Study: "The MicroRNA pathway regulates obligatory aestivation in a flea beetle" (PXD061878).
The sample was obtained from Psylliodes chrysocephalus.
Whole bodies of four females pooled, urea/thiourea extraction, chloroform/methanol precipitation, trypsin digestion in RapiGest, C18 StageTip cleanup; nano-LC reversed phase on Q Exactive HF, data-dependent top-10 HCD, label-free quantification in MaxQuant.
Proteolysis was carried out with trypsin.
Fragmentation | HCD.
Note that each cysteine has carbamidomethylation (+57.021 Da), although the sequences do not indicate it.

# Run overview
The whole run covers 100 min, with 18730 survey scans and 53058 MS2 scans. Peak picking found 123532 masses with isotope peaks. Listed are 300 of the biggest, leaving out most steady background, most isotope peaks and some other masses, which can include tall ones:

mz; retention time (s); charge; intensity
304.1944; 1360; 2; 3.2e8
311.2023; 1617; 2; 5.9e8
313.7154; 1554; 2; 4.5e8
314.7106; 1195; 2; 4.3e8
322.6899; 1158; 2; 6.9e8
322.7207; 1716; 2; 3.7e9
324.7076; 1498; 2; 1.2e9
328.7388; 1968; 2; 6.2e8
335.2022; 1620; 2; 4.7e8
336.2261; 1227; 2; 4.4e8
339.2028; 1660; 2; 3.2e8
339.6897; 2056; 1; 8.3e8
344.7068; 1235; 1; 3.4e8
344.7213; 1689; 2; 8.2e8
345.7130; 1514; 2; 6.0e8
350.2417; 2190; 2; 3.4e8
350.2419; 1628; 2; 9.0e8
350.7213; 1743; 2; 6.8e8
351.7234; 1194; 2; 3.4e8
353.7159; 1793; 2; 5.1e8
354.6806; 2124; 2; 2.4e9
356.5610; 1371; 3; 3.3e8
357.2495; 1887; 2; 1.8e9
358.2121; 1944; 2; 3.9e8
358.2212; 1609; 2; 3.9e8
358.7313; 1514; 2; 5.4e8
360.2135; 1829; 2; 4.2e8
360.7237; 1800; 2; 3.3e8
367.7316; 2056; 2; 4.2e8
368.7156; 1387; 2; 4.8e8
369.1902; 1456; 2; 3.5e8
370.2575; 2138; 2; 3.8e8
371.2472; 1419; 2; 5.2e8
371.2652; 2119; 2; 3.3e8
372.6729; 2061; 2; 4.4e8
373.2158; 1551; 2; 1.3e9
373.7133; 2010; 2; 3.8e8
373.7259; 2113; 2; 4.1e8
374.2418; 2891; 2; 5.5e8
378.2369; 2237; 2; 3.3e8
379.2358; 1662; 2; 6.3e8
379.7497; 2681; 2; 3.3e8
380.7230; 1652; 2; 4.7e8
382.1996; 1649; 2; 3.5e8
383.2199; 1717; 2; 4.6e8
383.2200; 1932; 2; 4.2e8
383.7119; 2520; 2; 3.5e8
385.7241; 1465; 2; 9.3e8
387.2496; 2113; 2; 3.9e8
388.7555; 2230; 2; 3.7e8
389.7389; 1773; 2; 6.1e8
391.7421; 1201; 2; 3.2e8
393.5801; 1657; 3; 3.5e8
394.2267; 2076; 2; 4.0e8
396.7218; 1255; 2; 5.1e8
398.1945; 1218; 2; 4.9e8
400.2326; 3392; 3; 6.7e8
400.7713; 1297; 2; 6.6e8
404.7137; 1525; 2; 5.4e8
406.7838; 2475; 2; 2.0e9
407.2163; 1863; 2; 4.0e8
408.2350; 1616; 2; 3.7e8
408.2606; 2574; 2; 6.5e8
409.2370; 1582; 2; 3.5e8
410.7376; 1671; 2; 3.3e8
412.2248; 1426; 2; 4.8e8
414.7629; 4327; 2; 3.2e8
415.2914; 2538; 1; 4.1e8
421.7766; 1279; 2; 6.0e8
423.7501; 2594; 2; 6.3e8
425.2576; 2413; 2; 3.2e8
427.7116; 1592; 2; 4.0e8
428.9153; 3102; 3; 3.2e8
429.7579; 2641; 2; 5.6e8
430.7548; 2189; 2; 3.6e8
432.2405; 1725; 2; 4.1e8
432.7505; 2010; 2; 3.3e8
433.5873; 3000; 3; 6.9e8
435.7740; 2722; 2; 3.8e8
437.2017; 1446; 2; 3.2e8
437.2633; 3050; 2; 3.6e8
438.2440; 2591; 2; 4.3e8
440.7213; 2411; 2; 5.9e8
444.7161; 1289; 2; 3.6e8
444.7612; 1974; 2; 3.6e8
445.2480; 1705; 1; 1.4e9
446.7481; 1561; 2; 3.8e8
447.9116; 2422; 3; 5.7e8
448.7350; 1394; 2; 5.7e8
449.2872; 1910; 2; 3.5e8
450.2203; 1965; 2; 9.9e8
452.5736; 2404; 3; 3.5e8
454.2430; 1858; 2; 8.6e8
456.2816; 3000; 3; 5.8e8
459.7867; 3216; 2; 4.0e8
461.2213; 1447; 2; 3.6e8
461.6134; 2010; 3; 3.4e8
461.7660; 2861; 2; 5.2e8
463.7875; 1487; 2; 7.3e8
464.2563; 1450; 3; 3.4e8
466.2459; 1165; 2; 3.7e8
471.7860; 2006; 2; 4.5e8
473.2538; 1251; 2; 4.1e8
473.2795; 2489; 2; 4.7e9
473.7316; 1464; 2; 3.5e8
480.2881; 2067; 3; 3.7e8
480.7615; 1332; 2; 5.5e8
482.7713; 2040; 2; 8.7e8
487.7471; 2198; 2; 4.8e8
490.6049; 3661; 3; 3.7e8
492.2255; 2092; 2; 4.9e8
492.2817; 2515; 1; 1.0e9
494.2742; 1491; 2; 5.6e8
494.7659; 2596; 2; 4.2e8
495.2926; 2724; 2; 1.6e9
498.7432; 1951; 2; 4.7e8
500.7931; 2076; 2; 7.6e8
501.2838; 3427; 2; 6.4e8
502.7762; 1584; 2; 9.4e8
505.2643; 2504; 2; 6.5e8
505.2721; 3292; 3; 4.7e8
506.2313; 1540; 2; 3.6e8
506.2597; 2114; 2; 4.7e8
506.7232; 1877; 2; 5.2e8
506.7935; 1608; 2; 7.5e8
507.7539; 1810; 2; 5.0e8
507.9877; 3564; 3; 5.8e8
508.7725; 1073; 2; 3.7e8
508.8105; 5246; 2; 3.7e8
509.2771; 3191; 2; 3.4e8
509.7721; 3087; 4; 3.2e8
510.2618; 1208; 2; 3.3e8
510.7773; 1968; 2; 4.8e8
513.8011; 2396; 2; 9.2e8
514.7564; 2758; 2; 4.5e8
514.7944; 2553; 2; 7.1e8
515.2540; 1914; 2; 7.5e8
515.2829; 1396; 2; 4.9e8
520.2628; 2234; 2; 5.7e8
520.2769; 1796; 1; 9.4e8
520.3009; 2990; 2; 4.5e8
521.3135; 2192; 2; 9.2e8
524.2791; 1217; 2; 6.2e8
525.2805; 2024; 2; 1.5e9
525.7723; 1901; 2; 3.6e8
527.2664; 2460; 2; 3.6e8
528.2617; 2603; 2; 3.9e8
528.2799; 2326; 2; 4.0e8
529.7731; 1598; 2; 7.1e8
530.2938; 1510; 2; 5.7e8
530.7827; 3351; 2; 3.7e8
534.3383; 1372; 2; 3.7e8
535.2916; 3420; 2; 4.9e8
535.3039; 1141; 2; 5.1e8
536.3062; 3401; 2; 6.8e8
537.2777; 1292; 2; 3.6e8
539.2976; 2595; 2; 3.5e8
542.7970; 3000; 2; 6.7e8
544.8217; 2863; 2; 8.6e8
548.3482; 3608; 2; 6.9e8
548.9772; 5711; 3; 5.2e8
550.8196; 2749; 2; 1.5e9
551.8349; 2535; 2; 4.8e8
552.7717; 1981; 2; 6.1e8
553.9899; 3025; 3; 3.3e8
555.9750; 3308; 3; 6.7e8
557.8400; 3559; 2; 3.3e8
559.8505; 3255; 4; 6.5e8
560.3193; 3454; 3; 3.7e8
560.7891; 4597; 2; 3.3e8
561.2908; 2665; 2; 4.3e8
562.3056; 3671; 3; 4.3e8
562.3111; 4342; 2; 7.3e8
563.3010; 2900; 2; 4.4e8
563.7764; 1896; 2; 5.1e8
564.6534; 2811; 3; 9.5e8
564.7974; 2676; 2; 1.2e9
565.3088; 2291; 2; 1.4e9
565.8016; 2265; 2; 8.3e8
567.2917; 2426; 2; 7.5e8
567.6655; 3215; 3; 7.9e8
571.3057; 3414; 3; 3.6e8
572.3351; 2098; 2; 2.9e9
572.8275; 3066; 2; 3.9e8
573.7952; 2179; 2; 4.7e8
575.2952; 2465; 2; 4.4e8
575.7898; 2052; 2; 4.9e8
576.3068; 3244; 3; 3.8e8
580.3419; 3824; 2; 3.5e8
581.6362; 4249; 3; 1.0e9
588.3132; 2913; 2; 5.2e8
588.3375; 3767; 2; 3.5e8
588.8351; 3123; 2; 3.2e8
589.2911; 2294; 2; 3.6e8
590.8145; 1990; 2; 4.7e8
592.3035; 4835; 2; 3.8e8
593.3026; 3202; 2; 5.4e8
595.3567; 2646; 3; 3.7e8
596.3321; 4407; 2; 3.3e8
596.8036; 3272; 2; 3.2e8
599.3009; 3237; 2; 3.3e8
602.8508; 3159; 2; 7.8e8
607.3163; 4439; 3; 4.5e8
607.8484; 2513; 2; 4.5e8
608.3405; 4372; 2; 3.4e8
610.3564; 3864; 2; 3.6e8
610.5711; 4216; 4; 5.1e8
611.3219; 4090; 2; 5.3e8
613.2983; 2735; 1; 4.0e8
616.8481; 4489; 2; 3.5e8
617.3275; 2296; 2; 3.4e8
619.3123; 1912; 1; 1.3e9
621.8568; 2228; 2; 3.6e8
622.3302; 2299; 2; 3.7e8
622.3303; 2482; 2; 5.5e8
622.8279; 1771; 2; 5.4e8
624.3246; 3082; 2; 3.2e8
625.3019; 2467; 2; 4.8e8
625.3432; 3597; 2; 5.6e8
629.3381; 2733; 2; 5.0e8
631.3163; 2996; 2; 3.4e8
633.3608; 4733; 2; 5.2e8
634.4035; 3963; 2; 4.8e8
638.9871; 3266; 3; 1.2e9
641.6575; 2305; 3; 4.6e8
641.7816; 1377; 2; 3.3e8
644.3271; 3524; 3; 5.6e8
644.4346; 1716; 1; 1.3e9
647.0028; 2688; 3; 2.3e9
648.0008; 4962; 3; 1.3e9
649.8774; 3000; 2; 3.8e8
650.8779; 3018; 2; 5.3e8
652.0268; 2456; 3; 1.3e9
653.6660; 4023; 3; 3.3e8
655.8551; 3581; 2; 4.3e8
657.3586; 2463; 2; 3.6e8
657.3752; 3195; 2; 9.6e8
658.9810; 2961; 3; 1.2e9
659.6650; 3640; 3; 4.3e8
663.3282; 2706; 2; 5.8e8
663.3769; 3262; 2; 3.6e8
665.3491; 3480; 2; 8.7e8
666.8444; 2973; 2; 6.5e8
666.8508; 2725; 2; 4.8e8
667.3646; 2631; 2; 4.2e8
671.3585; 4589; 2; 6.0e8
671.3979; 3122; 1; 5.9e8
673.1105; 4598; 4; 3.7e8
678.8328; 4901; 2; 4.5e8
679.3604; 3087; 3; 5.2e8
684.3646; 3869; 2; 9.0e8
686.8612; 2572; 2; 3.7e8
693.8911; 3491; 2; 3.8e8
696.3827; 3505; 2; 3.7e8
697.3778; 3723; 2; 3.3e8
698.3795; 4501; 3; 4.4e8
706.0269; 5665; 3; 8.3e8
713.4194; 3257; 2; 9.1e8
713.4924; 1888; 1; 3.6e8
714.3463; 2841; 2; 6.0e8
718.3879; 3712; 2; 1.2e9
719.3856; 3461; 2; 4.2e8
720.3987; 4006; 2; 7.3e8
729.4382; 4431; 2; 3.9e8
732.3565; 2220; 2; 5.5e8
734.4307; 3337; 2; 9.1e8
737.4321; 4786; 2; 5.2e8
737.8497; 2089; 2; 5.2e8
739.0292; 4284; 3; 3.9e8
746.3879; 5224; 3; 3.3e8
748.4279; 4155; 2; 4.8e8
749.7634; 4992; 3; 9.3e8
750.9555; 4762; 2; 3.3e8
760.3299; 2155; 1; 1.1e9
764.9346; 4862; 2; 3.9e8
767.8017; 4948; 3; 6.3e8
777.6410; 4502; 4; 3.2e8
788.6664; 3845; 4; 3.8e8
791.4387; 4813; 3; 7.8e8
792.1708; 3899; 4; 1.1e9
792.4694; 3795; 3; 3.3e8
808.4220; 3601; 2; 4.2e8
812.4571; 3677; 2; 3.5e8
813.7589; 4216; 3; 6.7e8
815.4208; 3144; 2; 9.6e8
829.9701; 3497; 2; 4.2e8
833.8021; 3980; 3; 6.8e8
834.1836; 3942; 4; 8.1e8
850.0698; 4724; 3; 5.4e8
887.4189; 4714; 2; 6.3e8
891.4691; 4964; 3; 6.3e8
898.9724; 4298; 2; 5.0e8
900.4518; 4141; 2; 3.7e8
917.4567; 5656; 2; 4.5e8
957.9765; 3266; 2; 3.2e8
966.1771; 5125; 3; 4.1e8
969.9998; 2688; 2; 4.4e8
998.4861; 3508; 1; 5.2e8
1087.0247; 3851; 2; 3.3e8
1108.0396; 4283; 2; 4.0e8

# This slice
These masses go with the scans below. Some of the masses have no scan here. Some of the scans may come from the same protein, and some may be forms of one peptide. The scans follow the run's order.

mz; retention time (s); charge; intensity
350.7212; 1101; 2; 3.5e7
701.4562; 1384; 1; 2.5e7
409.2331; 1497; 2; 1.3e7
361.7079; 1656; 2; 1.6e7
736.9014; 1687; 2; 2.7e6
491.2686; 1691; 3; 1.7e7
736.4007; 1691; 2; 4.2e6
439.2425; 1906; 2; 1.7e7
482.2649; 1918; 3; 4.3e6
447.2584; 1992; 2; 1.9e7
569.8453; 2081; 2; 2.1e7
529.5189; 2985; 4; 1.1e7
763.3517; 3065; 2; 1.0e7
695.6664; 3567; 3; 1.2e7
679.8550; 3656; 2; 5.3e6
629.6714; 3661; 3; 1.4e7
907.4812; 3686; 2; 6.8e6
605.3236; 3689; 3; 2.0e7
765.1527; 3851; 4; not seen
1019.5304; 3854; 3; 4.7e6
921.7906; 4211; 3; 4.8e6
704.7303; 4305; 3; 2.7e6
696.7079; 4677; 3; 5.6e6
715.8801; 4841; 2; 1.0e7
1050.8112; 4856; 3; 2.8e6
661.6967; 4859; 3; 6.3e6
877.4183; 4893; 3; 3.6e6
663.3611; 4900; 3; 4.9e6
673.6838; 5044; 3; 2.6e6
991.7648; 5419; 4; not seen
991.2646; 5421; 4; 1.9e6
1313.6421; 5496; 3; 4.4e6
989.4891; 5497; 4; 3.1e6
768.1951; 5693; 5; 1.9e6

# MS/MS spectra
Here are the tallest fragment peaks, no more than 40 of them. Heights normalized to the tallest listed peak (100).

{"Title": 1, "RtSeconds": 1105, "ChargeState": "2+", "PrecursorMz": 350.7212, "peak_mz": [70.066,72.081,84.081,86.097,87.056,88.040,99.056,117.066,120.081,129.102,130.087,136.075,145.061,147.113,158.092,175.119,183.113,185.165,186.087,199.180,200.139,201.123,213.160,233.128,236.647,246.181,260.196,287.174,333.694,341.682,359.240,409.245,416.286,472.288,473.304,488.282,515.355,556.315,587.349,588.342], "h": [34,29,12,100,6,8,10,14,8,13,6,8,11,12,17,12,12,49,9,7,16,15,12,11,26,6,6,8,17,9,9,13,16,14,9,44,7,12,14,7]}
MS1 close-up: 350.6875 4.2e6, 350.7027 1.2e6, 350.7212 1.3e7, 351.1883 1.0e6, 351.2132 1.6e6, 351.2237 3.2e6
Peptide call: NAVGVLK
Conf.: 0.60
Lower-ranked matches: other [0.40]
Annotation: y(1) at 147.113 | y(2) at 260.196 | y(4) at 416.286 | y(5) at 515.355 | b(2) at 186.087 | y(1)-H2O at 129.102 | y(1)-NH3 at 130.087 | a(1) at 87.056 | a(2) at 158.092 | Imm-V at 72.081 | Imm-K-NH3 at 84.081 | Imm-L/I at 86.097

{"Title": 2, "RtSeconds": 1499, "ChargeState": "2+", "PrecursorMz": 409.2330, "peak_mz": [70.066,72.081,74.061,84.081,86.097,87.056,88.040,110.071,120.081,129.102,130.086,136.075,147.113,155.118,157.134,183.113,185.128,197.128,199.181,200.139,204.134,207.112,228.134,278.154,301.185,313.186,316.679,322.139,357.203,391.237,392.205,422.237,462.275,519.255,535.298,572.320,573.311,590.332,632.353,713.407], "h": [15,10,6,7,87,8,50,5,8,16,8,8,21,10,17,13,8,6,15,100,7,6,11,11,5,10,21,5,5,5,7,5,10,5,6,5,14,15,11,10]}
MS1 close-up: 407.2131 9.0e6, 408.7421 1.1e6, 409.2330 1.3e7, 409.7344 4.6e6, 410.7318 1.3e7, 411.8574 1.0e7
Peptide call: NIQALMK
Conf.: 0.99
Annotation: y(1) at 147.113 | y(2) at 278.154 | y(3) at 391.237 | y(4) at 462.275 | y(5) at 590.332 | b(2) at 228.134 | y(1)-H2O at 129.102 | y(1)-NH3 at 130.086 | y(5)-NH3 at 573.311 | a(1) at 87.056 | a(2) at 200.139 | int(AL-CO) at 157.134 | int(AL) at 185.128 | int(IQA) at 313.186 | Imm-K-NH3 at 84.081 | Imm-L/I at 86.097

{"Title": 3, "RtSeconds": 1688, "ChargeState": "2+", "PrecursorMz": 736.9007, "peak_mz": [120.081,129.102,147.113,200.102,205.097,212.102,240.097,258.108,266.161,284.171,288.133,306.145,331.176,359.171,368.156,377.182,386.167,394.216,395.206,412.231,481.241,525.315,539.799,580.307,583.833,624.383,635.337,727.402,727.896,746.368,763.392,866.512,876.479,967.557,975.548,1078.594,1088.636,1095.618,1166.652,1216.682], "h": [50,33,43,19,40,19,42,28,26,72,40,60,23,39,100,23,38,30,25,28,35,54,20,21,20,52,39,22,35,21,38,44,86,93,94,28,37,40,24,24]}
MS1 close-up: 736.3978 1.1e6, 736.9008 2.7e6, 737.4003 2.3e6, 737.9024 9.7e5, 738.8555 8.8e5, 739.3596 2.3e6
Peptide call: FGTAQTEIVLQHK picked at isotope +1
Conf.: 0.99
Annotation: y(1) at 147.113 | y(2) at 284.171 | y(3) at 412.231 | y(4) at 525.315 | y(5) at 624.383 | y(7) at 866.512 | y(8) at 967.557 | y(9) at 1095.618 | y(10) at 1166.652 | y(10)++ at 583.833 | b(2) at 205.097 | b(3) at 306.145 | b(4) at 377.182 | y(1)-H2O at 129.102 | y(2)-H2O at 266.161 | y(3)-NH3 at 395.206 | y(9)-NH3 at 1078.594 | y(9)-NH3++ at 539.799 | b(3)-H2O at 288.133 | b(4)-H2O at 359.171 | int(AQ) at 200.102 | Imm-F at 120.081

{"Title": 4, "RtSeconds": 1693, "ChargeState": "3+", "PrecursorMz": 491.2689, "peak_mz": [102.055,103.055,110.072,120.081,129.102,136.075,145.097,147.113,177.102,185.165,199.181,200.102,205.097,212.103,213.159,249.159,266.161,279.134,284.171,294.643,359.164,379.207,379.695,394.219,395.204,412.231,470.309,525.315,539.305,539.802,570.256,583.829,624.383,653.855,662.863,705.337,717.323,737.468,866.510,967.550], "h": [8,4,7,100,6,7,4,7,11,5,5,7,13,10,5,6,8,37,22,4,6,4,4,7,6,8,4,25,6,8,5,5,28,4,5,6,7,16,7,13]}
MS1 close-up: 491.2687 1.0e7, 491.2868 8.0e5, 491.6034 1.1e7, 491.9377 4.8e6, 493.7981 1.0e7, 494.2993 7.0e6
Peptide call: FGTAQTEIVLQHK
Conf.: 0.99
Annotation: y(1) at 147.113 | y(2) at 284.171 | y(3) at 412.231 | y(4) at 525.315 | y(5) at 624.383 | y(6) at 737.468 | y(7) at 866.510 | y(8) at 967.550 | y(10)++ at 583.829 | y(12)++ at 662.863 | b(2) at 205.097 | y(1)-H2O at 129.102 | y(2)-H2O at 266.161 | y(3)-H2O at 394.219 | y(3)-NH3 at 395.204 | y(9)-H2O++ at 539.305 | y(9)-NH3++ at 539.802 | y(12)-H2O++ at 653.855 | b(7)-H2O at 717.323 | a(2) at 177.102 | int(IV-CO) at 185.165 | int(AQ) at 200.102 | int(IV) at 213.159 | int(LQH) at 379.207 | Imm-E at 102.055 | Imm-H at 110.072 | Imm-F at 120.081

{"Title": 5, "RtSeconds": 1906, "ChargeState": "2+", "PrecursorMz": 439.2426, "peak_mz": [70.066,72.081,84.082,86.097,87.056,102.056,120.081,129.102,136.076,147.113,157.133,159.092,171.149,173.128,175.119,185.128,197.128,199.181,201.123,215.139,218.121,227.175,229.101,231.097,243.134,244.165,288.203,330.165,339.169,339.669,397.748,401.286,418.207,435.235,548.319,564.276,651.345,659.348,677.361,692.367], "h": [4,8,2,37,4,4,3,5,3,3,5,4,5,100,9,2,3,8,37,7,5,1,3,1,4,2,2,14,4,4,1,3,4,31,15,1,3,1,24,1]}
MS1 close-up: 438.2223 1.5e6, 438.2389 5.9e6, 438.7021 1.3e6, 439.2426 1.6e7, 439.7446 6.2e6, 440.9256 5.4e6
Peptide call: SLEIPYR
Conf.: 0.70
Lower-ranked matches: SIELYPR [0.10]; other [0.20]
The fragments do not clearly separate these candidates.
Annotation (first sequence): y(1) at 175.119 | y(3) at 435.235 | y(4) at 548.319 | y(5) at 677.361 | b(2) at 201.123 | b(3) at 330.165 | y(3)-NH3 at 418.207 | y(5)-H2O at 659.348 | a(2) at 173.128 | int(LE-CO) at 215.139 | int(LE) at 243.134 | Imm-P at 70.066 | Imm-L/I at 86.097 | Imm-E at 102.056 | Imm-Y at 136.076

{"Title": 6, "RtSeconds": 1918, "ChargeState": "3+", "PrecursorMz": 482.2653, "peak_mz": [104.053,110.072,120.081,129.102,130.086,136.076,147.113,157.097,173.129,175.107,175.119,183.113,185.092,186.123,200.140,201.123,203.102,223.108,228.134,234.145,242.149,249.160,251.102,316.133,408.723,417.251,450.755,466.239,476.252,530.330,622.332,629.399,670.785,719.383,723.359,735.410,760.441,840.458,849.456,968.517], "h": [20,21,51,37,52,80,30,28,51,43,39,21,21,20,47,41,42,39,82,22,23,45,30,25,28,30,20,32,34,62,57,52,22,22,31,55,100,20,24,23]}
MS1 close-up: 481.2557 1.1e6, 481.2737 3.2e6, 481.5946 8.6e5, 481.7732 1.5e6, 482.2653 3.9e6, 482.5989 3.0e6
Peptide call: LSYIQQVEHISK
Conf.: 0.90
Annotation: y(1) at 147.113 | y(2) at 234.145 | y(7) at 840.458 | y(8) at 968.517 | b(2) at 201.123 | y(1)-H2O at 129.102 | y(1)-NH3 at 130.086 | y(8)-NH3++ at 476.252 | b(2)-H2O at 183.113 | a(2) at 173.129 | Imm-H at 110.072 | Imm-Y at 136.076
Looks chimeric with: INLGVGAYR (2+, m/z 481.77): y(1) at 175.119 | b(2) at 228.134 | y(4) at 466.239 | y(6) at 622.332 | y(7) at 735.410 | y(8) at 849.456

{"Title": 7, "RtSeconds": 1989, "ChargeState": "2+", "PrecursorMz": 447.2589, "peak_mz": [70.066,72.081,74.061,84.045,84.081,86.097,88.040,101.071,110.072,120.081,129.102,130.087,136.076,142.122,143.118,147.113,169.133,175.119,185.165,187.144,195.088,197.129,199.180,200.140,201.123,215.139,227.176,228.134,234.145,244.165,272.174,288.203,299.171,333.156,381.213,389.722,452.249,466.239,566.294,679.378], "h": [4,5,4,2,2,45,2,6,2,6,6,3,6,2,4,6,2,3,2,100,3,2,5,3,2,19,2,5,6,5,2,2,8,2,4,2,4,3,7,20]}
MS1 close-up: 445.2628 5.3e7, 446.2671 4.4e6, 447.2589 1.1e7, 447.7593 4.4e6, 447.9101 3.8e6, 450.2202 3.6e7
Peptide call: TILNAFSK
Conf.: 0.99
Annotation: y(1) at 147.113 | y(2) at 234.145 | y(3) at 381.213 | y(4) at 452.249 | y(5) at 566.294 | y(6) at 679.378 | b(2) at 215.139 | y(1)-H2O at 129.102 | y(1)-NH3 at 130.087 | b(2)-H2O at 197.129 | a(1) at 74.061 | a(2) at 187.144 | int(IL-CO) at 199.180 | int(LN-CO) at 200.140 | int(IL) at 227.176 | int(LN) at 228.134 | int(LNA) at 299.171 | int(NAF) at 333.156 | Imm-K-NH3 at 84.081 | Imm-L/I at 86.097 | Imm-F at 120.081

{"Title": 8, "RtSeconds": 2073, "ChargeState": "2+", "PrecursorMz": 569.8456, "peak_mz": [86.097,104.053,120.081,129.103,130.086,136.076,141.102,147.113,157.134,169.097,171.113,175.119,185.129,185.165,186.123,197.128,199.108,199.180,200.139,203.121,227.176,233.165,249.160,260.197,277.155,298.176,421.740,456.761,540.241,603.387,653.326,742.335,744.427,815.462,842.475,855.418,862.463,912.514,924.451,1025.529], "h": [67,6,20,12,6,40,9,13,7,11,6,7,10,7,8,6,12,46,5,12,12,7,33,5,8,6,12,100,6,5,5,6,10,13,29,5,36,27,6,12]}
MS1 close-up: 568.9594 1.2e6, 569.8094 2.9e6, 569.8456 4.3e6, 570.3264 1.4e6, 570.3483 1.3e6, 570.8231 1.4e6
Peptide call: LIPAQNEILK
Conf.: 0.85
Lower-ranked matches: other [0.15]
Annotation: y(1) at 147.113 | y(2) at 260.197 | y(6) at 744.427 | y(7) at 815.462 | y(8) at 912.514 | y(8)++ at 456.761 | b(2) at 227.176 | y(1)-H2O at 129.103 | y(1)-NH3 at 130.086 | b(8)-NH3 at 862.463 | a(2) at 199.180 | int(PA-CO) at 141.102 | int(PA) at 169.097 | int(PAQNE) at 540.241 | int(PAQNEI) at 653.326 | Imm-L/I at 86.097

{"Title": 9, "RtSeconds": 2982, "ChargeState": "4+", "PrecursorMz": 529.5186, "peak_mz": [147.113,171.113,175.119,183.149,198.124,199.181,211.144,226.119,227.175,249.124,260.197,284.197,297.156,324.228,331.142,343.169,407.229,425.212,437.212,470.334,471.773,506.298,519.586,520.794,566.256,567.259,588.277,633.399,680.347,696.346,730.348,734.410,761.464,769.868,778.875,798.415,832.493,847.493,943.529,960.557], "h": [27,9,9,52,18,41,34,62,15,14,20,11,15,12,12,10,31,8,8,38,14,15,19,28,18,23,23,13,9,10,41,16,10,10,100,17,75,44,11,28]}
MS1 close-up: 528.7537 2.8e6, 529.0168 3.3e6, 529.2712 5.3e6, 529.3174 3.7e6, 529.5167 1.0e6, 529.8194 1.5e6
Peptide call: ILGLCPPTGHSHFTLCFR picked at isotope +2
Conf.: 0.85
Lower-ranked matches: other [0.15]
Annotation: y(1) at 175.119 | y(5) at 696.346 | y(12)++ at 730.348 | y(13)++ at 778.875 | y(13)+++ at 519.586 | b(2) at 227.175 | b(3) at 284.197 | y(13)-H2O++ at 769.868 | a(2) at 199.181 | int(GLC) at 331.142

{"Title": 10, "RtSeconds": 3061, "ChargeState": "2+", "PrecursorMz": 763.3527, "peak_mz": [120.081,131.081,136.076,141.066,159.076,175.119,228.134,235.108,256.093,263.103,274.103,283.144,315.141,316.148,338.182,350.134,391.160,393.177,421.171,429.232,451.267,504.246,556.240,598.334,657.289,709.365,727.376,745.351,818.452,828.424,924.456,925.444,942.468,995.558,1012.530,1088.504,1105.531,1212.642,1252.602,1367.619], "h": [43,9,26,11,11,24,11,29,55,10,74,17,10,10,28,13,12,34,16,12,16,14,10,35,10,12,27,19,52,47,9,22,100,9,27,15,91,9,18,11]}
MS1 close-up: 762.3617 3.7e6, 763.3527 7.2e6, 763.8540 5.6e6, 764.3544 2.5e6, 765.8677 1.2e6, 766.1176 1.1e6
Peptide call: ASDFYNTEFIYR
Conf.: 0.99
Annotation: y(1) at 175.119 | y(2) at 338.182 | y(3) at 451.267 | y(4) at 598.334 | y(5) at 727.376 | y(6) at 828.424 | y(7) at 942.468 | y(8) at 1105.531 | y(9) at 1252.602 | y(10) at 1367.619 | b(2) at 159.076 | b(3) at 274.103 | b(4) at 421.171 | y(5)-H2O at 709.365 | y(7)-H2O at 924.456 | y(7)-NH3 at 925.444 | y(8)-NH3 at 1088.504 | b(2)-H2O at 141.066 | b(3)-H2O at 256.093 | a(2) at 131.081 | a(4) at 393.177 | int(DF-CO) at 235.108 | int(DF) at 263.103 | int(SDF) at 350.134 | Imm-F at 120.081 | Imm-Y at 136.076

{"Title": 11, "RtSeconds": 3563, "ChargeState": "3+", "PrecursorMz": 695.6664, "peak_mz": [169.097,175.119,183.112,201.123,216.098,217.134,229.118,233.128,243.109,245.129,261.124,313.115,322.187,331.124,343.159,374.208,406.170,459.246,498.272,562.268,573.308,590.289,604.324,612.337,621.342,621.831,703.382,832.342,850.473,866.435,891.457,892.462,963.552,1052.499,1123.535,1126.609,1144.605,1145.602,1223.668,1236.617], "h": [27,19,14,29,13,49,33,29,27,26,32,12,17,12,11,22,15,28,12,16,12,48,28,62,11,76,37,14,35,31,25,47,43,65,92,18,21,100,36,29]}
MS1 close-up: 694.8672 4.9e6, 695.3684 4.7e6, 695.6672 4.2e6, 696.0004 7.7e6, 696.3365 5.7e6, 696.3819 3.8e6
Peptide call: IDNTYNQIAGEYIMHFR
Conf.: 0.99
Annotation: y(1) at 175.119 | y(2) at 322.187 | y(3) at 459.246 | y(4) at 590.289 | y(6) at 866.435 | y(8) at 1052.499 | y(9) at 1123.535 | y(9)++ at 562.268 | y(10) at 1236.617 | b(2) at 229.118 | b(3) at 343.159 | b(7)-NH3 at 832.342 | a(2) at 201.123 | int(DNT-H2O) at 313.115 | int(DNT) at 331.124 | int(YNQ) at 406.170

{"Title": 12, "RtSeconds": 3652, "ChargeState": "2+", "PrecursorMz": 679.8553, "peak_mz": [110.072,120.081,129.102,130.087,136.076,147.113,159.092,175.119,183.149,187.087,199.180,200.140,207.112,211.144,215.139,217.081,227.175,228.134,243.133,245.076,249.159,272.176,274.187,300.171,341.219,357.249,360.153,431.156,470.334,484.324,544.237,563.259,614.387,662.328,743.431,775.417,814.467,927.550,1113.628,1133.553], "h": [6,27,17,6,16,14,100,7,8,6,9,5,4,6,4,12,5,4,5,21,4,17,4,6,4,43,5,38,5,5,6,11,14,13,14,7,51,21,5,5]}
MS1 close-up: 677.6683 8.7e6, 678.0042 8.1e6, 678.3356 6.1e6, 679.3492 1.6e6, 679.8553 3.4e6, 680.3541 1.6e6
Peptide call: DEWIAEGSLPIK picked at isotope +1
Conf.: 0.99
Annotation: y(1) at 147.113 | y(3) at 357.249 | y(4) at 470.334 | y(6) at 614.387 | y(7) at 743.431 | y(8) at 814.467 | y(9) at 927.550 | y(10) at 1113.628 | b(2) at 245.076 | b(3) at 431.156 | b(4) at 544.237 | y(1)-H2O at 129.102 | y(1)-NH3 at 130.087 | a(2) at 217.081 | int(LP-CO) at 183.149 | int(LP) at 211.144 | int(WI-CO) at 272.176 | int(WI) at 300.171 | Imm-W at 159.092

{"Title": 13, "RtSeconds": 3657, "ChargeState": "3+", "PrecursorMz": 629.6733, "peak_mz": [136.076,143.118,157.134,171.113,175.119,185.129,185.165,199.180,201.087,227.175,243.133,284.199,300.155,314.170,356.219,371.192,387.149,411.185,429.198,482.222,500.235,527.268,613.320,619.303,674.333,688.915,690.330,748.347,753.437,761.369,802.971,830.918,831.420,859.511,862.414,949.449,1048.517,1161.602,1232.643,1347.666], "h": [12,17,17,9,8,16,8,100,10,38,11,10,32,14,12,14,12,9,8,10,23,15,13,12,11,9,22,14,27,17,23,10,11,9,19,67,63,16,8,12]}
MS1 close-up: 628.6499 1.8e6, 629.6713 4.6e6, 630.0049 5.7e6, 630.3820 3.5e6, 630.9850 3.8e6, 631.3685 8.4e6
Peptide call: IIEAIDAIVSTAYSHQR
Conf.: 0.99
Annotation: y(1) at 175.119 | y(4) at 527.268 | y(5) at 690.330 | y(6) at 761.369 | y(7) at 862.414 | y(8) at 949.449 | y(9) at 1048.517 | y(10) at 1161.602 | y(11) at 1232.643 | y(12) at 1347.666 | y(12)++ at 674.333 | y(15)++ at 830.918 | b(2) at 227.175 | b(3) at 356.219 | a(2) at 199.180 | int(AI-CO) at 157.134 | int(AI) at 185.129 | int(EA) at 201.087 | int(IE) at 243.133 | int(AIV) at 284.199 | int(AID) at 300.155 | int(IEA) at 314.170 | int(AIDA) at 371.192 | int(EAID) at 429.198 | Imm-Y at 136.076 | y(15)++ M+1 at 831.420

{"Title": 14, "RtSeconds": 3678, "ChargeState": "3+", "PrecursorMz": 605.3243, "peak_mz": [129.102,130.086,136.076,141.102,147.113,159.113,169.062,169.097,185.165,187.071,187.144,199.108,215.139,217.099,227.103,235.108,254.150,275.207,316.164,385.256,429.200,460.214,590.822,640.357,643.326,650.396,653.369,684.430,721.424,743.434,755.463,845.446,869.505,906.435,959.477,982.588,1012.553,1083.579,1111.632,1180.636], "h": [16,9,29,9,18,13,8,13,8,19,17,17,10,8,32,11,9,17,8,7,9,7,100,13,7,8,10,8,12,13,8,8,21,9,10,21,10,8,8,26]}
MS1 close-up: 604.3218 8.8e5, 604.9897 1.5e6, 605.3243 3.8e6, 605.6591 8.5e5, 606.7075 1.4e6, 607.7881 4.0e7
Peptide call: TLIDEAIVNNDNELIK
Conf.: 0.90
Lower-ranked matches: EGLFSVPAYQAFIDKK picked at isotope +1 [0.05]
The fragments do not clearly separate these candidates.
Annotation (first sequence): y(1) at 147.113 | y(3)++ at 187.144 | y(7) at 845.446 | y(8) at 959.477 | b(2) at 215.139 | b(6) at 643.326 | b(10) at 1083.579 | y(1)-H2O at 129.102 | y(1)-NH3 at 130.086

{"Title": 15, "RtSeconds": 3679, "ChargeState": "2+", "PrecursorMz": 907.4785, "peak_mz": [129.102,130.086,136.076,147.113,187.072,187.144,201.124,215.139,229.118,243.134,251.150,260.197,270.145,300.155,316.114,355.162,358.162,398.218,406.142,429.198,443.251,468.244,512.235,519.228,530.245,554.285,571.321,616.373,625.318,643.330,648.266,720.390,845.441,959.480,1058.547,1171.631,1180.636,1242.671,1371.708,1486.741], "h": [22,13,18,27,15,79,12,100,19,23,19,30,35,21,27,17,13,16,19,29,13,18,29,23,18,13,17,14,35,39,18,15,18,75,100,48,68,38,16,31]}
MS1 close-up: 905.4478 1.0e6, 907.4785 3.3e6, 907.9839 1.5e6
The same neutral mass as scan 14, in a different charge state and at about the same time. Shared peaks include that scan's b(2), b(6), y(1), y(7) and y(8).
Peptide call: TLIDEAIVNNDNELIK
Conf.: 0.99
Annotation: y(1) at 147.113 | y(2) at 260.197 | y(5) at 616.373 | y(7) at 845.441 | y(8) at 959.480 | y(9) at 1058.547 | y(10) at 1171.631 | y(11) at 1242.671 | y(12) at 1371.708 | y(13) at 1486.741 | b(2) at 215.139 | b(4) at 443.251 | b(6) at 643.330 | y(1)-H2O at 129.102 | y(1)-NH3 at 130.086 | b(5)-H2O at 554.285 | b(6)-H2O at 625.318 | a(2) at 187.144 | int(ID-CO) at 201.124 | int(ID) at 229.118 | int(EL) at 243.134 | int(DEA) at 316.114 | int(IDE) at 358.162 | int(IDEA) at 429.198

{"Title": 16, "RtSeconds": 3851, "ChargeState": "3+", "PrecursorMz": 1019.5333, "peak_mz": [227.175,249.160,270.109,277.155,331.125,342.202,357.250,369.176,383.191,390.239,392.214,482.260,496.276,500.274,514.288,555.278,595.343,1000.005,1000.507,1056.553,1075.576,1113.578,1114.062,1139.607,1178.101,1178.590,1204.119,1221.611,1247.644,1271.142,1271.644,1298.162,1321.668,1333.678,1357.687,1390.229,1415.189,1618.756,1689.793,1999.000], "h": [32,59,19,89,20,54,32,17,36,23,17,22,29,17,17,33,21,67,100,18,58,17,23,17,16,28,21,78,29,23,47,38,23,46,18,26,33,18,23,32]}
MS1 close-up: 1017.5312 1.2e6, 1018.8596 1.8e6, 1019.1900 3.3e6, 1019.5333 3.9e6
Peptide call: YLIATSEQPIAAFHRDEWIAEGSLPIK picked at isotope +1
Conf.: 0.90
Annotation: y(3) at 357.250 | y(12) at 1357.687 | y(19)++ at 1075.576 | y(20)++ at 1139.607 | y(21)++ at 1204.119 | y(22)++ at 1247.644 | y(23)++ at 1298.162 | y(24)++ at 1333.678 | y(25)++ at 1390.229 | b(2) at 277.155 | b(3) at 390.239 | b(21)++ at 1221.611 | a(2) at 249.160

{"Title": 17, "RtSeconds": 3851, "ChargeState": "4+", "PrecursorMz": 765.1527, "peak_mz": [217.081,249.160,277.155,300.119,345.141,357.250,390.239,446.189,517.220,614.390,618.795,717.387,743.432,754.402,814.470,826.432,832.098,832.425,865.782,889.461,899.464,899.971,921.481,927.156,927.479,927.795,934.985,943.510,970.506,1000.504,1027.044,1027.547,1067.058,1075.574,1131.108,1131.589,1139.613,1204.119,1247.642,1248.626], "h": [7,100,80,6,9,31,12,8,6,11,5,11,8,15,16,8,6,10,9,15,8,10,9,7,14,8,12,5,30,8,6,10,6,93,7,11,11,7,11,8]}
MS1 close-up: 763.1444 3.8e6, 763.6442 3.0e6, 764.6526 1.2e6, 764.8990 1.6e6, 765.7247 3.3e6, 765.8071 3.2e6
Peptide call: YLIATSEQPIAAFHRDEWIAEGSLPIK picked at isotope +2
Conf.: 0.99
Annotation: y(3) at 357.250 | y(6) at 614.390 | y(7) at 743.432 | y(8) at 814.470 | y(15)++ at 899.464 | y(16)++ at 934.985 | y(17)++ at 970.506 | y(18)++ at 1027.044 | y(19)++ at 1075.574 | y(19)+++ at 717.387 | y(20)++ at 1139.613 | y(21)++ at 1204.119 | y(22)++ at 1247.642 | y(22)+++ at 832.098 | y(23)+++ at 865.782 | y(24)+++ at 889.461 | y(25)+++ at 927.156 | b(2) at 277.155 | b(3) at 390.239 | y(19)-NH3++ at 1067.058 | y(20)-NH3++ at 1131.108 | a(2) at 249.160 | int(SE) at 217.081 | int(SEQ) at 345.141 | int(TSEQ) at 446.189 | y(22)+++ M+1 at 832.425 | y(15)++ M+1 at 899.971 | y(18)++ M+1 at 1027.547

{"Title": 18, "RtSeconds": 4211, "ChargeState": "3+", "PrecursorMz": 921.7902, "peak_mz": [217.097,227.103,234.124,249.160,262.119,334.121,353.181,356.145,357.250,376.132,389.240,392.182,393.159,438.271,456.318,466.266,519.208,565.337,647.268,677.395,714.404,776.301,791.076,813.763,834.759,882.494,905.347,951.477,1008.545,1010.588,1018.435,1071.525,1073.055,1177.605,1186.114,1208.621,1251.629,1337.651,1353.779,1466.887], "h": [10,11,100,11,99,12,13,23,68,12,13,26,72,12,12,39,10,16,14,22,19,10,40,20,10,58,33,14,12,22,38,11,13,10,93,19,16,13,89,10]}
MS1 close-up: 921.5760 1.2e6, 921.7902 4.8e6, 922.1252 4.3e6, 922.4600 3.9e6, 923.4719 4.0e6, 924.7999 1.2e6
Peptide call: NFMPEEYQEEIPFVKPAPIDLEK
Conf.: 0.90
Annotation: y(3) at 389.240 | y(6) at 714.404 | y(8) at 882.494 | y(9) at 1010.588 | y(12) at 1353.779 | y(12)++ at 677.395 | y(17)++ at 1008.545 | y(18)++ at 1073.055 | y(20)++ at 1186.114 | y(20)+++ at 791.076 | y(21)++ at 1251.629 | y(21)+++ at 834.759 | b(2) at 262.119 | b(3) at 393.159 | y(20)-NH3++ at 1177.605 | b(3)-NH3 at 376.132 | a(2) at 234.124 | int(PE) at 227.103 | int(PEE) at 356.145 | int(PEEY) at 519.208 | int(PEEYQ) at 647.268

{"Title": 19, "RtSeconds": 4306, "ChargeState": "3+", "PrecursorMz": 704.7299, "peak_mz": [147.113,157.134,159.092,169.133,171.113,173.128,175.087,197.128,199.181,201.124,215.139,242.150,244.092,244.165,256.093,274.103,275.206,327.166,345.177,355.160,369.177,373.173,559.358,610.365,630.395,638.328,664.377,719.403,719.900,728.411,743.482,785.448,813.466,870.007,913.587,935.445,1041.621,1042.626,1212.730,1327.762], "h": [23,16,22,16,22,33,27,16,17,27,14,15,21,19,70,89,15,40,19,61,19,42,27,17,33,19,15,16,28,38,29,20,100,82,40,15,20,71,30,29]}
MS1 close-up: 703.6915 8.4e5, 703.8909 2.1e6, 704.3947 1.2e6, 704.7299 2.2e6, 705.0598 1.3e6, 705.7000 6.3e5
Peptide call: GDTVLGIQDGIEGLLAGNIKK picked at isotope +1
Conf.: 0.99
Annotation: y(1) at 147.113 | y(2) at 275.206 | y(5) at 559.358 | y(6) at 630.395 | y(7) at 743.482 | y(9) at 913.587 | y(10) at 1042.626 | y(12) at 1212.730 | y(13) at 1327.762 | y(13)++ at 664.377 | y(14)++ at 728.411 | y(16)++ at 813.466 | y(17)++ at 870.007 | b(3) at 274.103 | b(4) at 373.173 | y(14)-H2O++ at 719.403 | y(14)-NH3++ at 719.900 | b(3)-H2O at 256.093 | b(4)-H2O at 355.160 | a(4) at 345.177 | int(LG) at 171.113 | int(TV-CO) at 173.128 | int(TV) at 201.124 | int(IQ) at 242.150 | int(QD) at 244.092

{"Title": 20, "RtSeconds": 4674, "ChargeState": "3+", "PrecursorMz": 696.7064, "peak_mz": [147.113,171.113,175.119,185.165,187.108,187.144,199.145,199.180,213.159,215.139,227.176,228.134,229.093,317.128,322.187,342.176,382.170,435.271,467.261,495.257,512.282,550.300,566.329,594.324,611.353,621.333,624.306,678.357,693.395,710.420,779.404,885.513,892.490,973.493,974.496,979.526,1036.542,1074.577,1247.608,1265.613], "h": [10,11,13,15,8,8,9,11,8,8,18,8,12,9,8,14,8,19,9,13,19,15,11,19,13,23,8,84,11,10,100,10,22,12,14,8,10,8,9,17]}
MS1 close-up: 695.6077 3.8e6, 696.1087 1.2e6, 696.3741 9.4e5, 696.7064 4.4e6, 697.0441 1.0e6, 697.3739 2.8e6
Peptide call: GINNLVVIGGDGSLTGADLFR
Conf.: 0.99
Annotation: y(1) at 175.119 | y(2) at 322.187 | y(3) at 435.271 | y(4) at 550.300 | y(5) at 621.333 | y(6) at 678.357 | y(7) at 779.404 | y(8) at 892.490 | y(9) at 979.526 | y(10) at 1036.542 | y(13) at 1265.613 | b(2) at 171.113 | b(5) at 512.282 | b(6) at 611.353 | b(7) at 710.420 | y(13)-H2O at 1247.608 | y(13)-H2O++ at 624.306 | b(4)-NH3 at 382.170 | b(5)-NH3 at 495.257 | b(6)-NH3 at 594.324 | b(7)-NH3 at 693.395 | int(LV-CO) at 185.165 | int(LT-CO) at 187.144 | int(VV) at 199.145 | int(LV) at 213.159 | int(LT) at 215.139 | int(IN) at 228.134 | int(NN) at 229.093 | int(INN) at 342.176

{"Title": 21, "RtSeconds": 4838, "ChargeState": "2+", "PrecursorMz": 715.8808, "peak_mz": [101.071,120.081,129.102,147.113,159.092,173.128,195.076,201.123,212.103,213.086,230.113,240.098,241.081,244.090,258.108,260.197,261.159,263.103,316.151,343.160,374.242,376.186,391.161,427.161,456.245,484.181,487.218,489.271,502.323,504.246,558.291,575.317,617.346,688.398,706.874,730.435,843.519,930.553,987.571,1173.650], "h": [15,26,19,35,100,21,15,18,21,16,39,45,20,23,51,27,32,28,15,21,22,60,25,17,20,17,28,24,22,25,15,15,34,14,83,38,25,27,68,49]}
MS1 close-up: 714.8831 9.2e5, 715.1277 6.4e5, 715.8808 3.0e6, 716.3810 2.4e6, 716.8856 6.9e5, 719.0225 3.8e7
Peptide call: QEWGSLLDELLK
Conf.: 0.99
Annotation: y(1) at 147.113 | y(2) at 260.197 | y(4) at 502.323 | y(5) at 617.346 | y(6) at 730.435 | y(7) at 843.519 | y(8) at 930.553 | y(9) at 987.571 | y(10) at 1173.650 | b(2) at 258.108 | y(1)-H2O at 129.102 | b(2)-H2O at 240.098 | b(2)-NH3 at 241.081 | b(3)-NH3 at 427.161 | b(4)-NH3 at 484.181 | a(1) at 101.071 | a(2) at 230.113 | parent-H2O++ at 706.874 | int(SL-CO) at 173.128 | int(SL) at 201.123 | Imm-W at 159.092

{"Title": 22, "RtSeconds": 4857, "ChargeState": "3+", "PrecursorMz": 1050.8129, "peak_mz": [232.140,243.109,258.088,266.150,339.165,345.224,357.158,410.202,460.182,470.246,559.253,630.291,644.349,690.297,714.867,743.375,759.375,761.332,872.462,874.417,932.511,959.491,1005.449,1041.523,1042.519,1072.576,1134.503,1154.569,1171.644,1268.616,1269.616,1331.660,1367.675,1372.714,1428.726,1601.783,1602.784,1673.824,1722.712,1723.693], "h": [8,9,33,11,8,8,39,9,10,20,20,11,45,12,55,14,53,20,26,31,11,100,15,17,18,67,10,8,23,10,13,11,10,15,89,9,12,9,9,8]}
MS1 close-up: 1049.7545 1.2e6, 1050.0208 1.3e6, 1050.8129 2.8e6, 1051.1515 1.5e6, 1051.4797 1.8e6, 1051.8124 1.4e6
Peptide call: MGAEAVMALMEADDSAEPCVISLDGNQAVR
Conf.: 0.99
Annotation: y(3) at 345.224 | y(6) at 644.349 | y(7) at 759.375 | y(8) at 872.462 | y(9) at 959.491 | y(10) at 1072.576 | y(11) at 1171.644 | y(12) at 1331.660 | y(13) at 1428.726 | y(13)++ at 714.867 | b(5) at 460.182 | b(6) at 559.253 | b(7) at 690.297 | b(8) at 761.332 | b(9) at 874.417 | b(10) at 1005.449 | b(11) at 1134.503 | b(17) at 1722.712 | int(NQ) at 243.109 | int(PCV) at 357.158 | int(PCVI) at 470.246

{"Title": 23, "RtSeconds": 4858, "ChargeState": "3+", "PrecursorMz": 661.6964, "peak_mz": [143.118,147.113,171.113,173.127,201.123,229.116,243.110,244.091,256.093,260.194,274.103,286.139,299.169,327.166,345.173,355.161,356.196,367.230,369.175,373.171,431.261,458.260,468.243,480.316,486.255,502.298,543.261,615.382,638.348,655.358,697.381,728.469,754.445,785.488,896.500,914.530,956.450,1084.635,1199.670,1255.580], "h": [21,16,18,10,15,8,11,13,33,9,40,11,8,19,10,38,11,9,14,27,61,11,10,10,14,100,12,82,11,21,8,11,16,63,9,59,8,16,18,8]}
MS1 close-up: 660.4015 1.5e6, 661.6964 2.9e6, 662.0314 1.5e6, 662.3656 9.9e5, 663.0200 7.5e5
Peptide call: GDTVLGIQDGIEGLLAGNIK
Conf.: 0.99
Annotation: y(1) at 147.113 | y(2) at 260.194 | y(4) at 431.261 | y(5) at 502.298 | y(6) at 615.382 | y(7) at 728.469 | y(8) at 785.488 | y(9) at 914.530 | y(11) at 1084.635 | y(12) at 1199.670 | b(3) at 274.103 | b(4) at 373.171 | b(5) at 486.255 | y(13)-H2O++ at 655.358 | b(3)-H2O at 256.093 | b(4)-H2O at 355.161 | b(5)-H2O at 468.243 | b(7)-H2O at 638.348 | a(5) at 458.260 | int(LG-CO) at 143.118 | int(LG) at 171.113 | int(TV-CO) at 173.127 | int(TV) at 201.123 | int(AGN) at 243.110 | int(QD) at 244.091 | int(DGI) at 286.139 | int(GIQ) at 299.169

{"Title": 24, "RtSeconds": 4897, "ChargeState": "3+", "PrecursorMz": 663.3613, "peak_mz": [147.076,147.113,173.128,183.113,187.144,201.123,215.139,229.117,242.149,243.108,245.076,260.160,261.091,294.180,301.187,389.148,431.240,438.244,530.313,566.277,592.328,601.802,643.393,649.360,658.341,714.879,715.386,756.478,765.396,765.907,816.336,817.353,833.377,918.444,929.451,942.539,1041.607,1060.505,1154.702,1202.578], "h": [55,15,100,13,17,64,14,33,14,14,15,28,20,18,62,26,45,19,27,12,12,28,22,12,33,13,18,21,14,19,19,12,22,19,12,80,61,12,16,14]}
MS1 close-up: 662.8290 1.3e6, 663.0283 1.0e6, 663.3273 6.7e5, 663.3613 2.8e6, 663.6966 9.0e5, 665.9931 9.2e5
Peptide call: IDNTFNQIVGELIVHFK picked at isotope +1
Conf.: 0.99
Annotation: y(1) at 147.113 | y(2) at 294.180 | y(3) at 431.240 | y(4) at 530.313 | y(5) at 643.393 | y(6) at 756.478 | y(8) at 942.539 | y(9) at 1041.607 | y(10) at 1154.702 | b(2) at 229.117 | b(7) at 833.377 | a(2) at 201.123 | int(QI) at 242.149 | int(NQ) at 243.108

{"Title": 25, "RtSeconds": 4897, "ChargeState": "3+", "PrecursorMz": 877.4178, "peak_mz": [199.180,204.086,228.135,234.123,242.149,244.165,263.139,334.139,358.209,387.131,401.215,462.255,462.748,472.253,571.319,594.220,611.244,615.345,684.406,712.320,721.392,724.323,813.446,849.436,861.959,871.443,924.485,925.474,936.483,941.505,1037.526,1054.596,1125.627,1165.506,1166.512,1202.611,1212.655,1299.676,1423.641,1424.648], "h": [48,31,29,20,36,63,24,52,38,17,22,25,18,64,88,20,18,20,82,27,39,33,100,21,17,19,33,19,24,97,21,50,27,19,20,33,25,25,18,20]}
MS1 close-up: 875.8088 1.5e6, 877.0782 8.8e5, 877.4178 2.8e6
Peptide call: ADFYNLDEQSFSSALQEIVNNPK picked at isotope +1
Conf.: 0.95
Annotation: y(2) at 244.165 | y(3) at 358.209 | y(4) at 472.253 | y(5) at 571.319 | y(6) at 684.406 | y(7) at 813.446 | y(8) at 941.505 | y(9) at 1054.596 | y(10) at 1125.627 | y(11) at 1212.655 | y(12) at 1299.676 | b(3) at 334.139 | b(5) at 611.244 | b(6) at 724.323 | y(8)-NH3 at 924.485 | y(8)-H2O++ at 462.255 | y(8)-NH3++ at 462.748 | b(5)-NH3 at 594.220 | int(NL) at 228.135 | int(LQ) at 242.149

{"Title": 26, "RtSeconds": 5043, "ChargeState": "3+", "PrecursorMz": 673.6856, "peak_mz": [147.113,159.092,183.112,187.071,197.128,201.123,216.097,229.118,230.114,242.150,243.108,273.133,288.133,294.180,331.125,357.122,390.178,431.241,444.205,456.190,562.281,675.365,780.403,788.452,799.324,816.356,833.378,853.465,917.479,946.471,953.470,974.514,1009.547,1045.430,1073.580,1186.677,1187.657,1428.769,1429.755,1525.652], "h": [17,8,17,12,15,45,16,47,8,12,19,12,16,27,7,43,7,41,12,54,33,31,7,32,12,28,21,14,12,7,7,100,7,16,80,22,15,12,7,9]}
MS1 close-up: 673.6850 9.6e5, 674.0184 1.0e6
Peptide call: IDNTFNQIVGELIMHFK
Conf.: 0.99
Annotation: y(1) at 147.113 | y(2) at 294.180 | y(3) at 431.241 | y(4) at 562.281 | y(5) at 675.365 | y(6) at 788.452 | y(7) at 917.479 | y(8) at 974.514 | y(9) at 1073.580 | y(10) at 1186.677 | y(12) at 1428.769 | y(16)++ at 953.470 | b(2) at 229.118 | b(4) at 444.205 | b(7) at 833.378 | b(8) at 946.471 | y(4)-NH3++ at 273.133 | b(7)-NH3 at 816.356 | a(2) at 201.123 | int(GE) at 187.071 | int(NT) at 216.097 | int(QI) at 242.150 | int(NQ) at 243.108 | int(DNT) at 331.125 | int(FNQ) at 390.178

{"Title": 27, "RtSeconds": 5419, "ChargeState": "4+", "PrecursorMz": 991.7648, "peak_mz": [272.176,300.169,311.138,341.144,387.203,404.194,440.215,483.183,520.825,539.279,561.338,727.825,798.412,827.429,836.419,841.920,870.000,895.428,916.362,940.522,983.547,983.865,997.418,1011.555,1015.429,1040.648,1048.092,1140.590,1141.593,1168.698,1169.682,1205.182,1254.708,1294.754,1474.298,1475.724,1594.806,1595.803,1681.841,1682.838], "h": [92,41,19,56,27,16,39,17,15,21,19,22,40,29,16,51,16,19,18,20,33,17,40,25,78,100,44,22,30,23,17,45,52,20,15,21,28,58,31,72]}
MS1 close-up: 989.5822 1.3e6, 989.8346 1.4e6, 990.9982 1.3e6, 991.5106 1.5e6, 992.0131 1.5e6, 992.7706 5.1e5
Peptide call: EAQGDATENVPENVVSNIENLTQDLLQPLTVNQIKK picked at isotope +2
Conf.: 0.60
Lower-ranked matches: other [0.40]
Annotation: y(9) at 1040.648 | y(9)++ at 520.825 | y(10) at 1168.698 | y(15)++ at 870.000 | y(18)++ at 1048.092 | y(21)++ at 1205.182 | y(22)++ at 1254.708 | y(26)++ at 1474.298 | b(9) at 916.362 | b(10) at 1015.429 | b(3)-H2O at 311.138 | b(5)-H2O at 483.183 | b(10)-H2O at 997.418 | int(PEN) at 341.144 | int(ENVP) at 440.215 | int(PENVV) at 539.279

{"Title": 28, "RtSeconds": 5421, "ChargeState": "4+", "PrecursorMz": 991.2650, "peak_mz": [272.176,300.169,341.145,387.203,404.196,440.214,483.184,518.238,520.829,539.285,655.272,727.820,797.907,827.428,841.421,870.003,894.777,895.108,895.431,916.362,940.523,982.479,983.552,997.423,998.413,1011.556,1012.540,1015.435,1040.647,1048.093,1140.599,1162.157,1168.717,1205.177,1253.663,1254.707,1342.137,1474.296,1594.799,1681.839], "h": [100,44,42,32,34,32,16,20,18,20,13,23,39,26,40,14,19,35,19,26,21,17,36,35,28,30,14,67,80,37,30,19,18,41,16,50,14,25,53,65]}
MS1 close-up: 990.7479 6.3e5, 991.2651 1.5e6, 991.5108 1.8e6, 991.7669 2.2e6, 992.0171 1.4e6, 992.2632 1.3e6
Peptide call: EAQGDATENVPENVVSNIENLTQDLLQPLTVNQIKK
Conf.: 0.90
Annotation: y(9) at 1040.647 | y(9)++ at 520.829 | y(10) at 1168.717 | y(15)++ at 870.003 | y(17)++ at 983.552 | y(18)++ at 1048.093 | y(21)++ at 1205.177 | y(22)++ at 1254.707 | y(26)++ at 1474.296 | b(9) at 916.362 | b(10) at 1015.435 | b(5)-H2O at 483.184 | b(7)-H2O at 655.272 | b(10)-H2O at 997.423 | b(10)-NH3 at 998.413 | int(PEN) at 341.145 | int(ENVP) at 440.214 | int(PENVV) at 539.285

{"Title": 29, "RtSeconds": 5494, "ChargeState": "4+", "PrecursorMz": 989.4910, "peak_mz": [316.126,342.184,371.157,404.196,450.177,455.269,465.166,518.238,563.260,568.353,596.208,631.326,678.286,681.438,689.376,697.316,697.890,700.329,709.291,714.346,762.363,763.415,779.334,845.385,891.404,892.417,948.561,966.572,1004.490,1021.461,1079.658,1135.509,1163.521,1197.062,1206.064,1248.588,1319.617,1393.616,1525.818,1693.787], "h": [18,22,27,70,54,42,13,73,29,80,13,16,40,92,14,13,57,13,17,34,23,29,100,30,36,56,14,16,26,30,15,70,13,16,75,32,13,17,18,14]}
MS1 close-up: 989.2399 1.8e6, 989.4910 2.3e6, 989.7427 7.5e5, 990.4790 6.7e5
Peptide call: IPMILIPSTISNNM(ox)PGTDFSLGTDTALNEITDICDR picked at isotope +3
Conf.: 0.65
Lower-ranked matches: IPMILIPSTISNNMP(ox)GTDFSLGTDTALNEITDICDR picked at isotope +3 [0.25]
The peaks do not settle the modification site.
Annotation (first sequence): y(3) at 450.177 | y(4) at 563.260 | y(5) at 678.286 | y(6) at 779.334 | y(7) at 892.417 | y(8) at 1021.461 | y(9) at 1135.509 | y(10) at 1248.588 | y(11) at 1319.617 | y(15) at 1693.787 | y(22)++ at 1206.064 | y(25)++ at 1393.616 | b(3) at 342.184 | b(4) at 455.269 | b(5) at 568.353 | b(6) at 681.438 | b(9) at 966.572 | b(10) at 1079.658 | y(22)-H2O++ at 1197.062 | b(9)-H2O at 948.561 | int(SNN) at 316.126 | int(PGTD) at 371.157

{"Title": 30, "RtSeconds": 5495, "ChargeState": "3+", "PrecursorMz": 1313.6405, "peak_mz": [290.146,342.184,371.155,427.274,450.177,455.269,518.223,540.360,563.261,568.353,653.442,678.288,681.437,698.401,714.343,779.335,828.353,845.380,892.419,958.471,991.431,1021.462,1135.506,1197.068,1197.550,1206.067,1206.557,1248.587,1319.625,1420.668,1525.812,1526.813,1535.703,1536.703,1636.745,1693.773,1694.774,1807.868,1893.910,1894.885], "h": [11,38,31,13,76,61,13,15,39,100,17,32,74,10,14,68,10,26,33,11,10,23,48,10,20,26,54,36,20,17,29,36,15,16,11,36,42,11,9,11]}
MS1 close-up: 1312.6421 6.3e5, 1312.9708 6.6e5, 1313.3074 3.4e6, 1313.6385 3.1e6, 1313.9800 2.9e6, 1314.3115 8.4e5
Peptide call: IPMILIPSTISNNMPGTDFSLGTDTALNEITDICDR picked at isotope +3
Conf.: 0.75
Lower-ranked matches: IPMILIPSTISN(deam)NMPGTDFSLGTDTALNEITDICDR picked at isotope +2 [0.10]; IPMILIPSTISNN(deam)MPGTDFSLGTDTALNEITDICDR picked at isotope +2 [0.10]
The extra dalton could be deamidation or an isotope peak.
Annotation (first sequence): y(2) at 290.146 | y(3) at 450.177 | y(4) at 563.261 | y(5) at 678.288 | y(6) at 779.335 | y(7) at 892.419 | y(8) at 1021.462 | y(9) at 1135.506 | y(10) at 1248.587 | y(11) at 1319.625 | y(12) at 1420.668 | y(13) at 1535.703 | y(14) at 1636.745 | y(15) at 1693.773 | b(3) at 342.184 | b(4) at 455.269 | b(5) at 568.353 | b(6) at 681.437 | b(14) at 1525.812 | y(22)-NH3++ at 1197.550 | a(4) at 427.274 | a(5) at 540.360 | a(6) at 653.442 | int(PGTD) at 371.155 | int(PGTDF) at 518.223 | b(14) M+1 at 1526.813 | y(13) M+1 at 1536.703 | y(15) M+1 at 1694.774

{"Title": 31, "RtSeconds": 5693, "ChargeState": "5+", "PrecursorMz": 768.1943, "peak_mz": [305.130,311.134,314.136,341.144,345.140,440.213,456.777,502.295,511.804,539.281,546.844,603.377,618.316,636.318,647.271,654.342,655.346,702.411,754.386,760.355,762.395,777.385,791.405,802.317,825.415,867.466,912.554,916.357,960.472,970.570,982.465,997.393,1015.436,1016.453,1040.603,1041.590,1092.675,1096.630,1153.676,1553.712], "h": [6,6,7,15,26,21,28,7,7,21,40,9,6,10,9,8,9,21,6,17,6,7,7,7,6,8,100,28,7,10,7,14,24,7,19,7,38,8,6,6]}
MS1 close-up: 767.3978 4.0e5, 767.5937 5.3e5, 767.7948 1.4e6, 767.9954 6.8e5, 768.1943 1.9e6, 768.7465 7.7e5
Peptide call: EAQGDATENVPENVVSNIENLTQDLLQPLTVNQIK picked at isotope +3
Conf.: 0.50
Lower-ranked matches: EAQGDATENVPENVVSNIEN(deam)LTQDLLQPLTVNQIK picked at isotope +2 [0.10]; EAQGDATENVPENVVSN(deam)IENLTQDLLQPLTVNQIK picked at isotope +2 [0.10]; EAQGDATENVPEN(deam)VVSNIENLTQDLLQPLTVNQIK picked at isotope +2 [0.10]; other [0.20]
The extra dalton could be deamidation or an isotope peak.
Annotation (first sequence): y(4) at 502.295 | y(6) at 702.411 | y(8) at 912.554 | y(8)++ at 456.777 | y(9) at 1040.603 | y(10) at 1153.676 | b(8) at 802.317 | b(9) at 916.357 | b(10) at 1015.436 | b(15) at 1553.712 | y(9)-H2O++ at 511.804 | b(3)-H2O at 311.134 | int(PEN) at 341.144 | int(TEN) at 345.140 | int(ENVP) at 440.213 | int(PENVV) at 539.281

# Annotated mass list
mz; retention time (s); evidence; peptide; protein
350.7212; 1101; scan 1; NAVGVLK (uncertain); -
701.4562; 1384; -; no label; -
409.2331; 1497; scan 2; NIQALMK; UDP-glucuronosyltransferase (A0A9P0CNW4)
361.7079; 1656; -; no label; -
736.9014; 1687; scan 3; FGTAQTEIVLQHK picked at isotope +1; UDP-glucuronosyltransferase (A0A9P0CNW4)
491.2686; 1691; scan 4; FGTAQTEIVLQHK; UDP-glucuronosyltransferase (A0A9P0CNW4)
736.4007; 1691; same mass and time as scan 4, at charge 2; FGTAQTEIVLQHK; UDP-glucuronosyltransferase (A0A9P0CNW4)
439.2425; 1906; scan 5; SLEIPYR (uncertain); serine--tRNA ligase (A0A9P0CKZ0), if the peptide is right
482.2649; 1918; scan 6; LSYIQQVEHISK; UDP-glucuronosyltransferase (A0A9P0CNW4)
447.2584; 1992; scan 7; TILNAFSK; UDP-glucuronosyltransferase (A0A9P0CNW4)
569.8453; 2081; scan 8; LIPAQNEILK; UDP-glucuronosyltransferase (A0A9P0CNW4)
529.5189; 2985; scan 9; ILGLCPPTGHSHFTLCFR picked at isotope +2; UDP-glucuronosyltransferase (A0A9P0CNW4)
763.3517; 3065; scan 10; ASDFYNTEFIYR; ATP-dependent 6-phosphofructokinase (A0A9P0CLU4)
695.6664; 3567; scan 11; IDNTYNQIAGEYIMHFR; UDP-glucuronosyltransferase (A0A9P0CNW4)
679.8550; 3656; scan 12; DEWIAEGSLPIK picked at isotope +1; serine--tRNA ligase (A0A9P0CKZ0)
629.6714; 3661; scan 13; IIEAIDAIVSTAYSHQR; ATP-dependent 6-phosphofructokinase (A0A9P0CLU4)
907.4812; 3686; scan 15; TLIDEAIVNNDNELIK; serine--tRNA ligase (A0A9P0CKZ0)
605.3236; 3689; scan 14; TLIDEAIVNNDNELIK; serine--tRNA ligase (A0A9P0CKZ0)
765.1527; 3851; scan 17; YLIATSEQPIAAFHRDEWIAEGSLPIK picked at isotope +2; serine--tRNA ligase (A0A9P0CKZ0)
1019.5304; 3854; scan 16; YLIATSEQPIAAFHRDEWIAEGSLPIK picked at isotope +1; serine--tRNA ligase (A0A9P0CKZ0)
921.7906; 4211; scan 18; NFMPEEYQEEIPFVKPAPIDLEK; serine--tRNA ligase (A0A9P0CKZ0)
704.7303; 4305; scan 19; GDTVLGIQDGIEGLLAGNIKK picked at isotope +1; ATP-dependent 6-phosphofructokinase (A0A9P0CLU4)
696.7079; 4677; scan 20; GINNLVVIGGDGSLTGADLFR; ATP-dependent 6-phosphofructokinase (A0A9P0CLU4)
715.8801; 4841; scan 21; QEWGSLLDELLK; ATP-dependent 6-phosphofructokinase (A0A9P0CLU4)
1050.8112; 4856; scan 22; MGAEAVMALMEADDSAEPCVISLDGNQAVR; ATP-dependent 6-phosphofructokinase (A0A9P0CLU4)
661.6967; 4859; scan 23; GDTVLGIQDGIEGLLAGNIK; ATP-dependent 6-phosphofructokinase (A0A9P0CLU4)
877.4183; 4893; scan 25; ADFYNLDEQSFSSALQEIVNNPK picked at isotope +1; UDP-glucuronosyltransferase (A0A9P0CNW4)
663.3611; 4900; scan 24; IDNTFNQIVGELIVHFK picked at isotope +1; a variant or close relative of UDP-glucuronosyltransferase (A0A9P0CNW4)
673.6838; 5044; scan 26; IDNTFNQIVGELIMHFK; a variant or close relative of UDP-glucuronosyltransferase (A0A9P0CNW4)
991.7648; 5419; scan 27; EAQGDATENVPENVVSNIENLTQDLLQPLTVNQIKK picked at isotope +2 (uncertain); serine--tRNA ligase (A0A9P0CKZ0), if the peptide is right
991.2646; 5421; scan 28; EAQGDATENVPENVVSNIENLTQDLLQPLTVNQIKK; serine--tRNA ligase (A0A9P0CKZ0)
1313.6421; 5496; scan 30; IPMILIPSTISNNMPGTDFSLGTDTALNEITDICDR picked at isotope +3 (uncertain); ATP-dependent 6-phosphofructokinase (A0A9P0CLU4)
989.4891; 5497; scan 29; IPMILIPSTISNNM(ox)PGTDFSLGTDTALNEITDICDR picked at isotope +3 (site uncertain); ATP-dependent 6-phosphofructokinase (A0A9P0CLU4)
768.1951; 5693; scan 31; EAQGDATENVPENVVSNIENLTQDLLQPLTVNQIK picked at isotope +3 (uncertain); serine--tRNA ligase (A0A9P0CKZ0)

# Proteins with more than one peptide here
- Scans 2, 3, 4, 6, 7, 8, 9, 11, 24, 25 and 26: 10 peptides of UDP-glucuronosyltransferase (PSYICH_LOCUS7315, A0A9P0CNW4) or of its close relatives.
- Scans 10, 13, 19, 20, 21, 22, 23, 29 and 30: 8 peptides of ATP-dependent 6-phosphofructokinase (PSYICH_LOCUS2601, A0A9P0CLU4). These scans cover residues 115-147, 191-207, 322-351, 444-464, 534-569 and 645-656 of its 825 residues.
- Scans 12, 14, 15, 16, 17, 18, 28 and 31: 6 peptides of serine--tRNA ligase (PSYICH_LOCUS1604, A0A9P0CKZ0). These scans cover residues 72-107, 110-125, 268-294 and 459-481 of its 500 residues. Scans 5 and 27 may belong here too.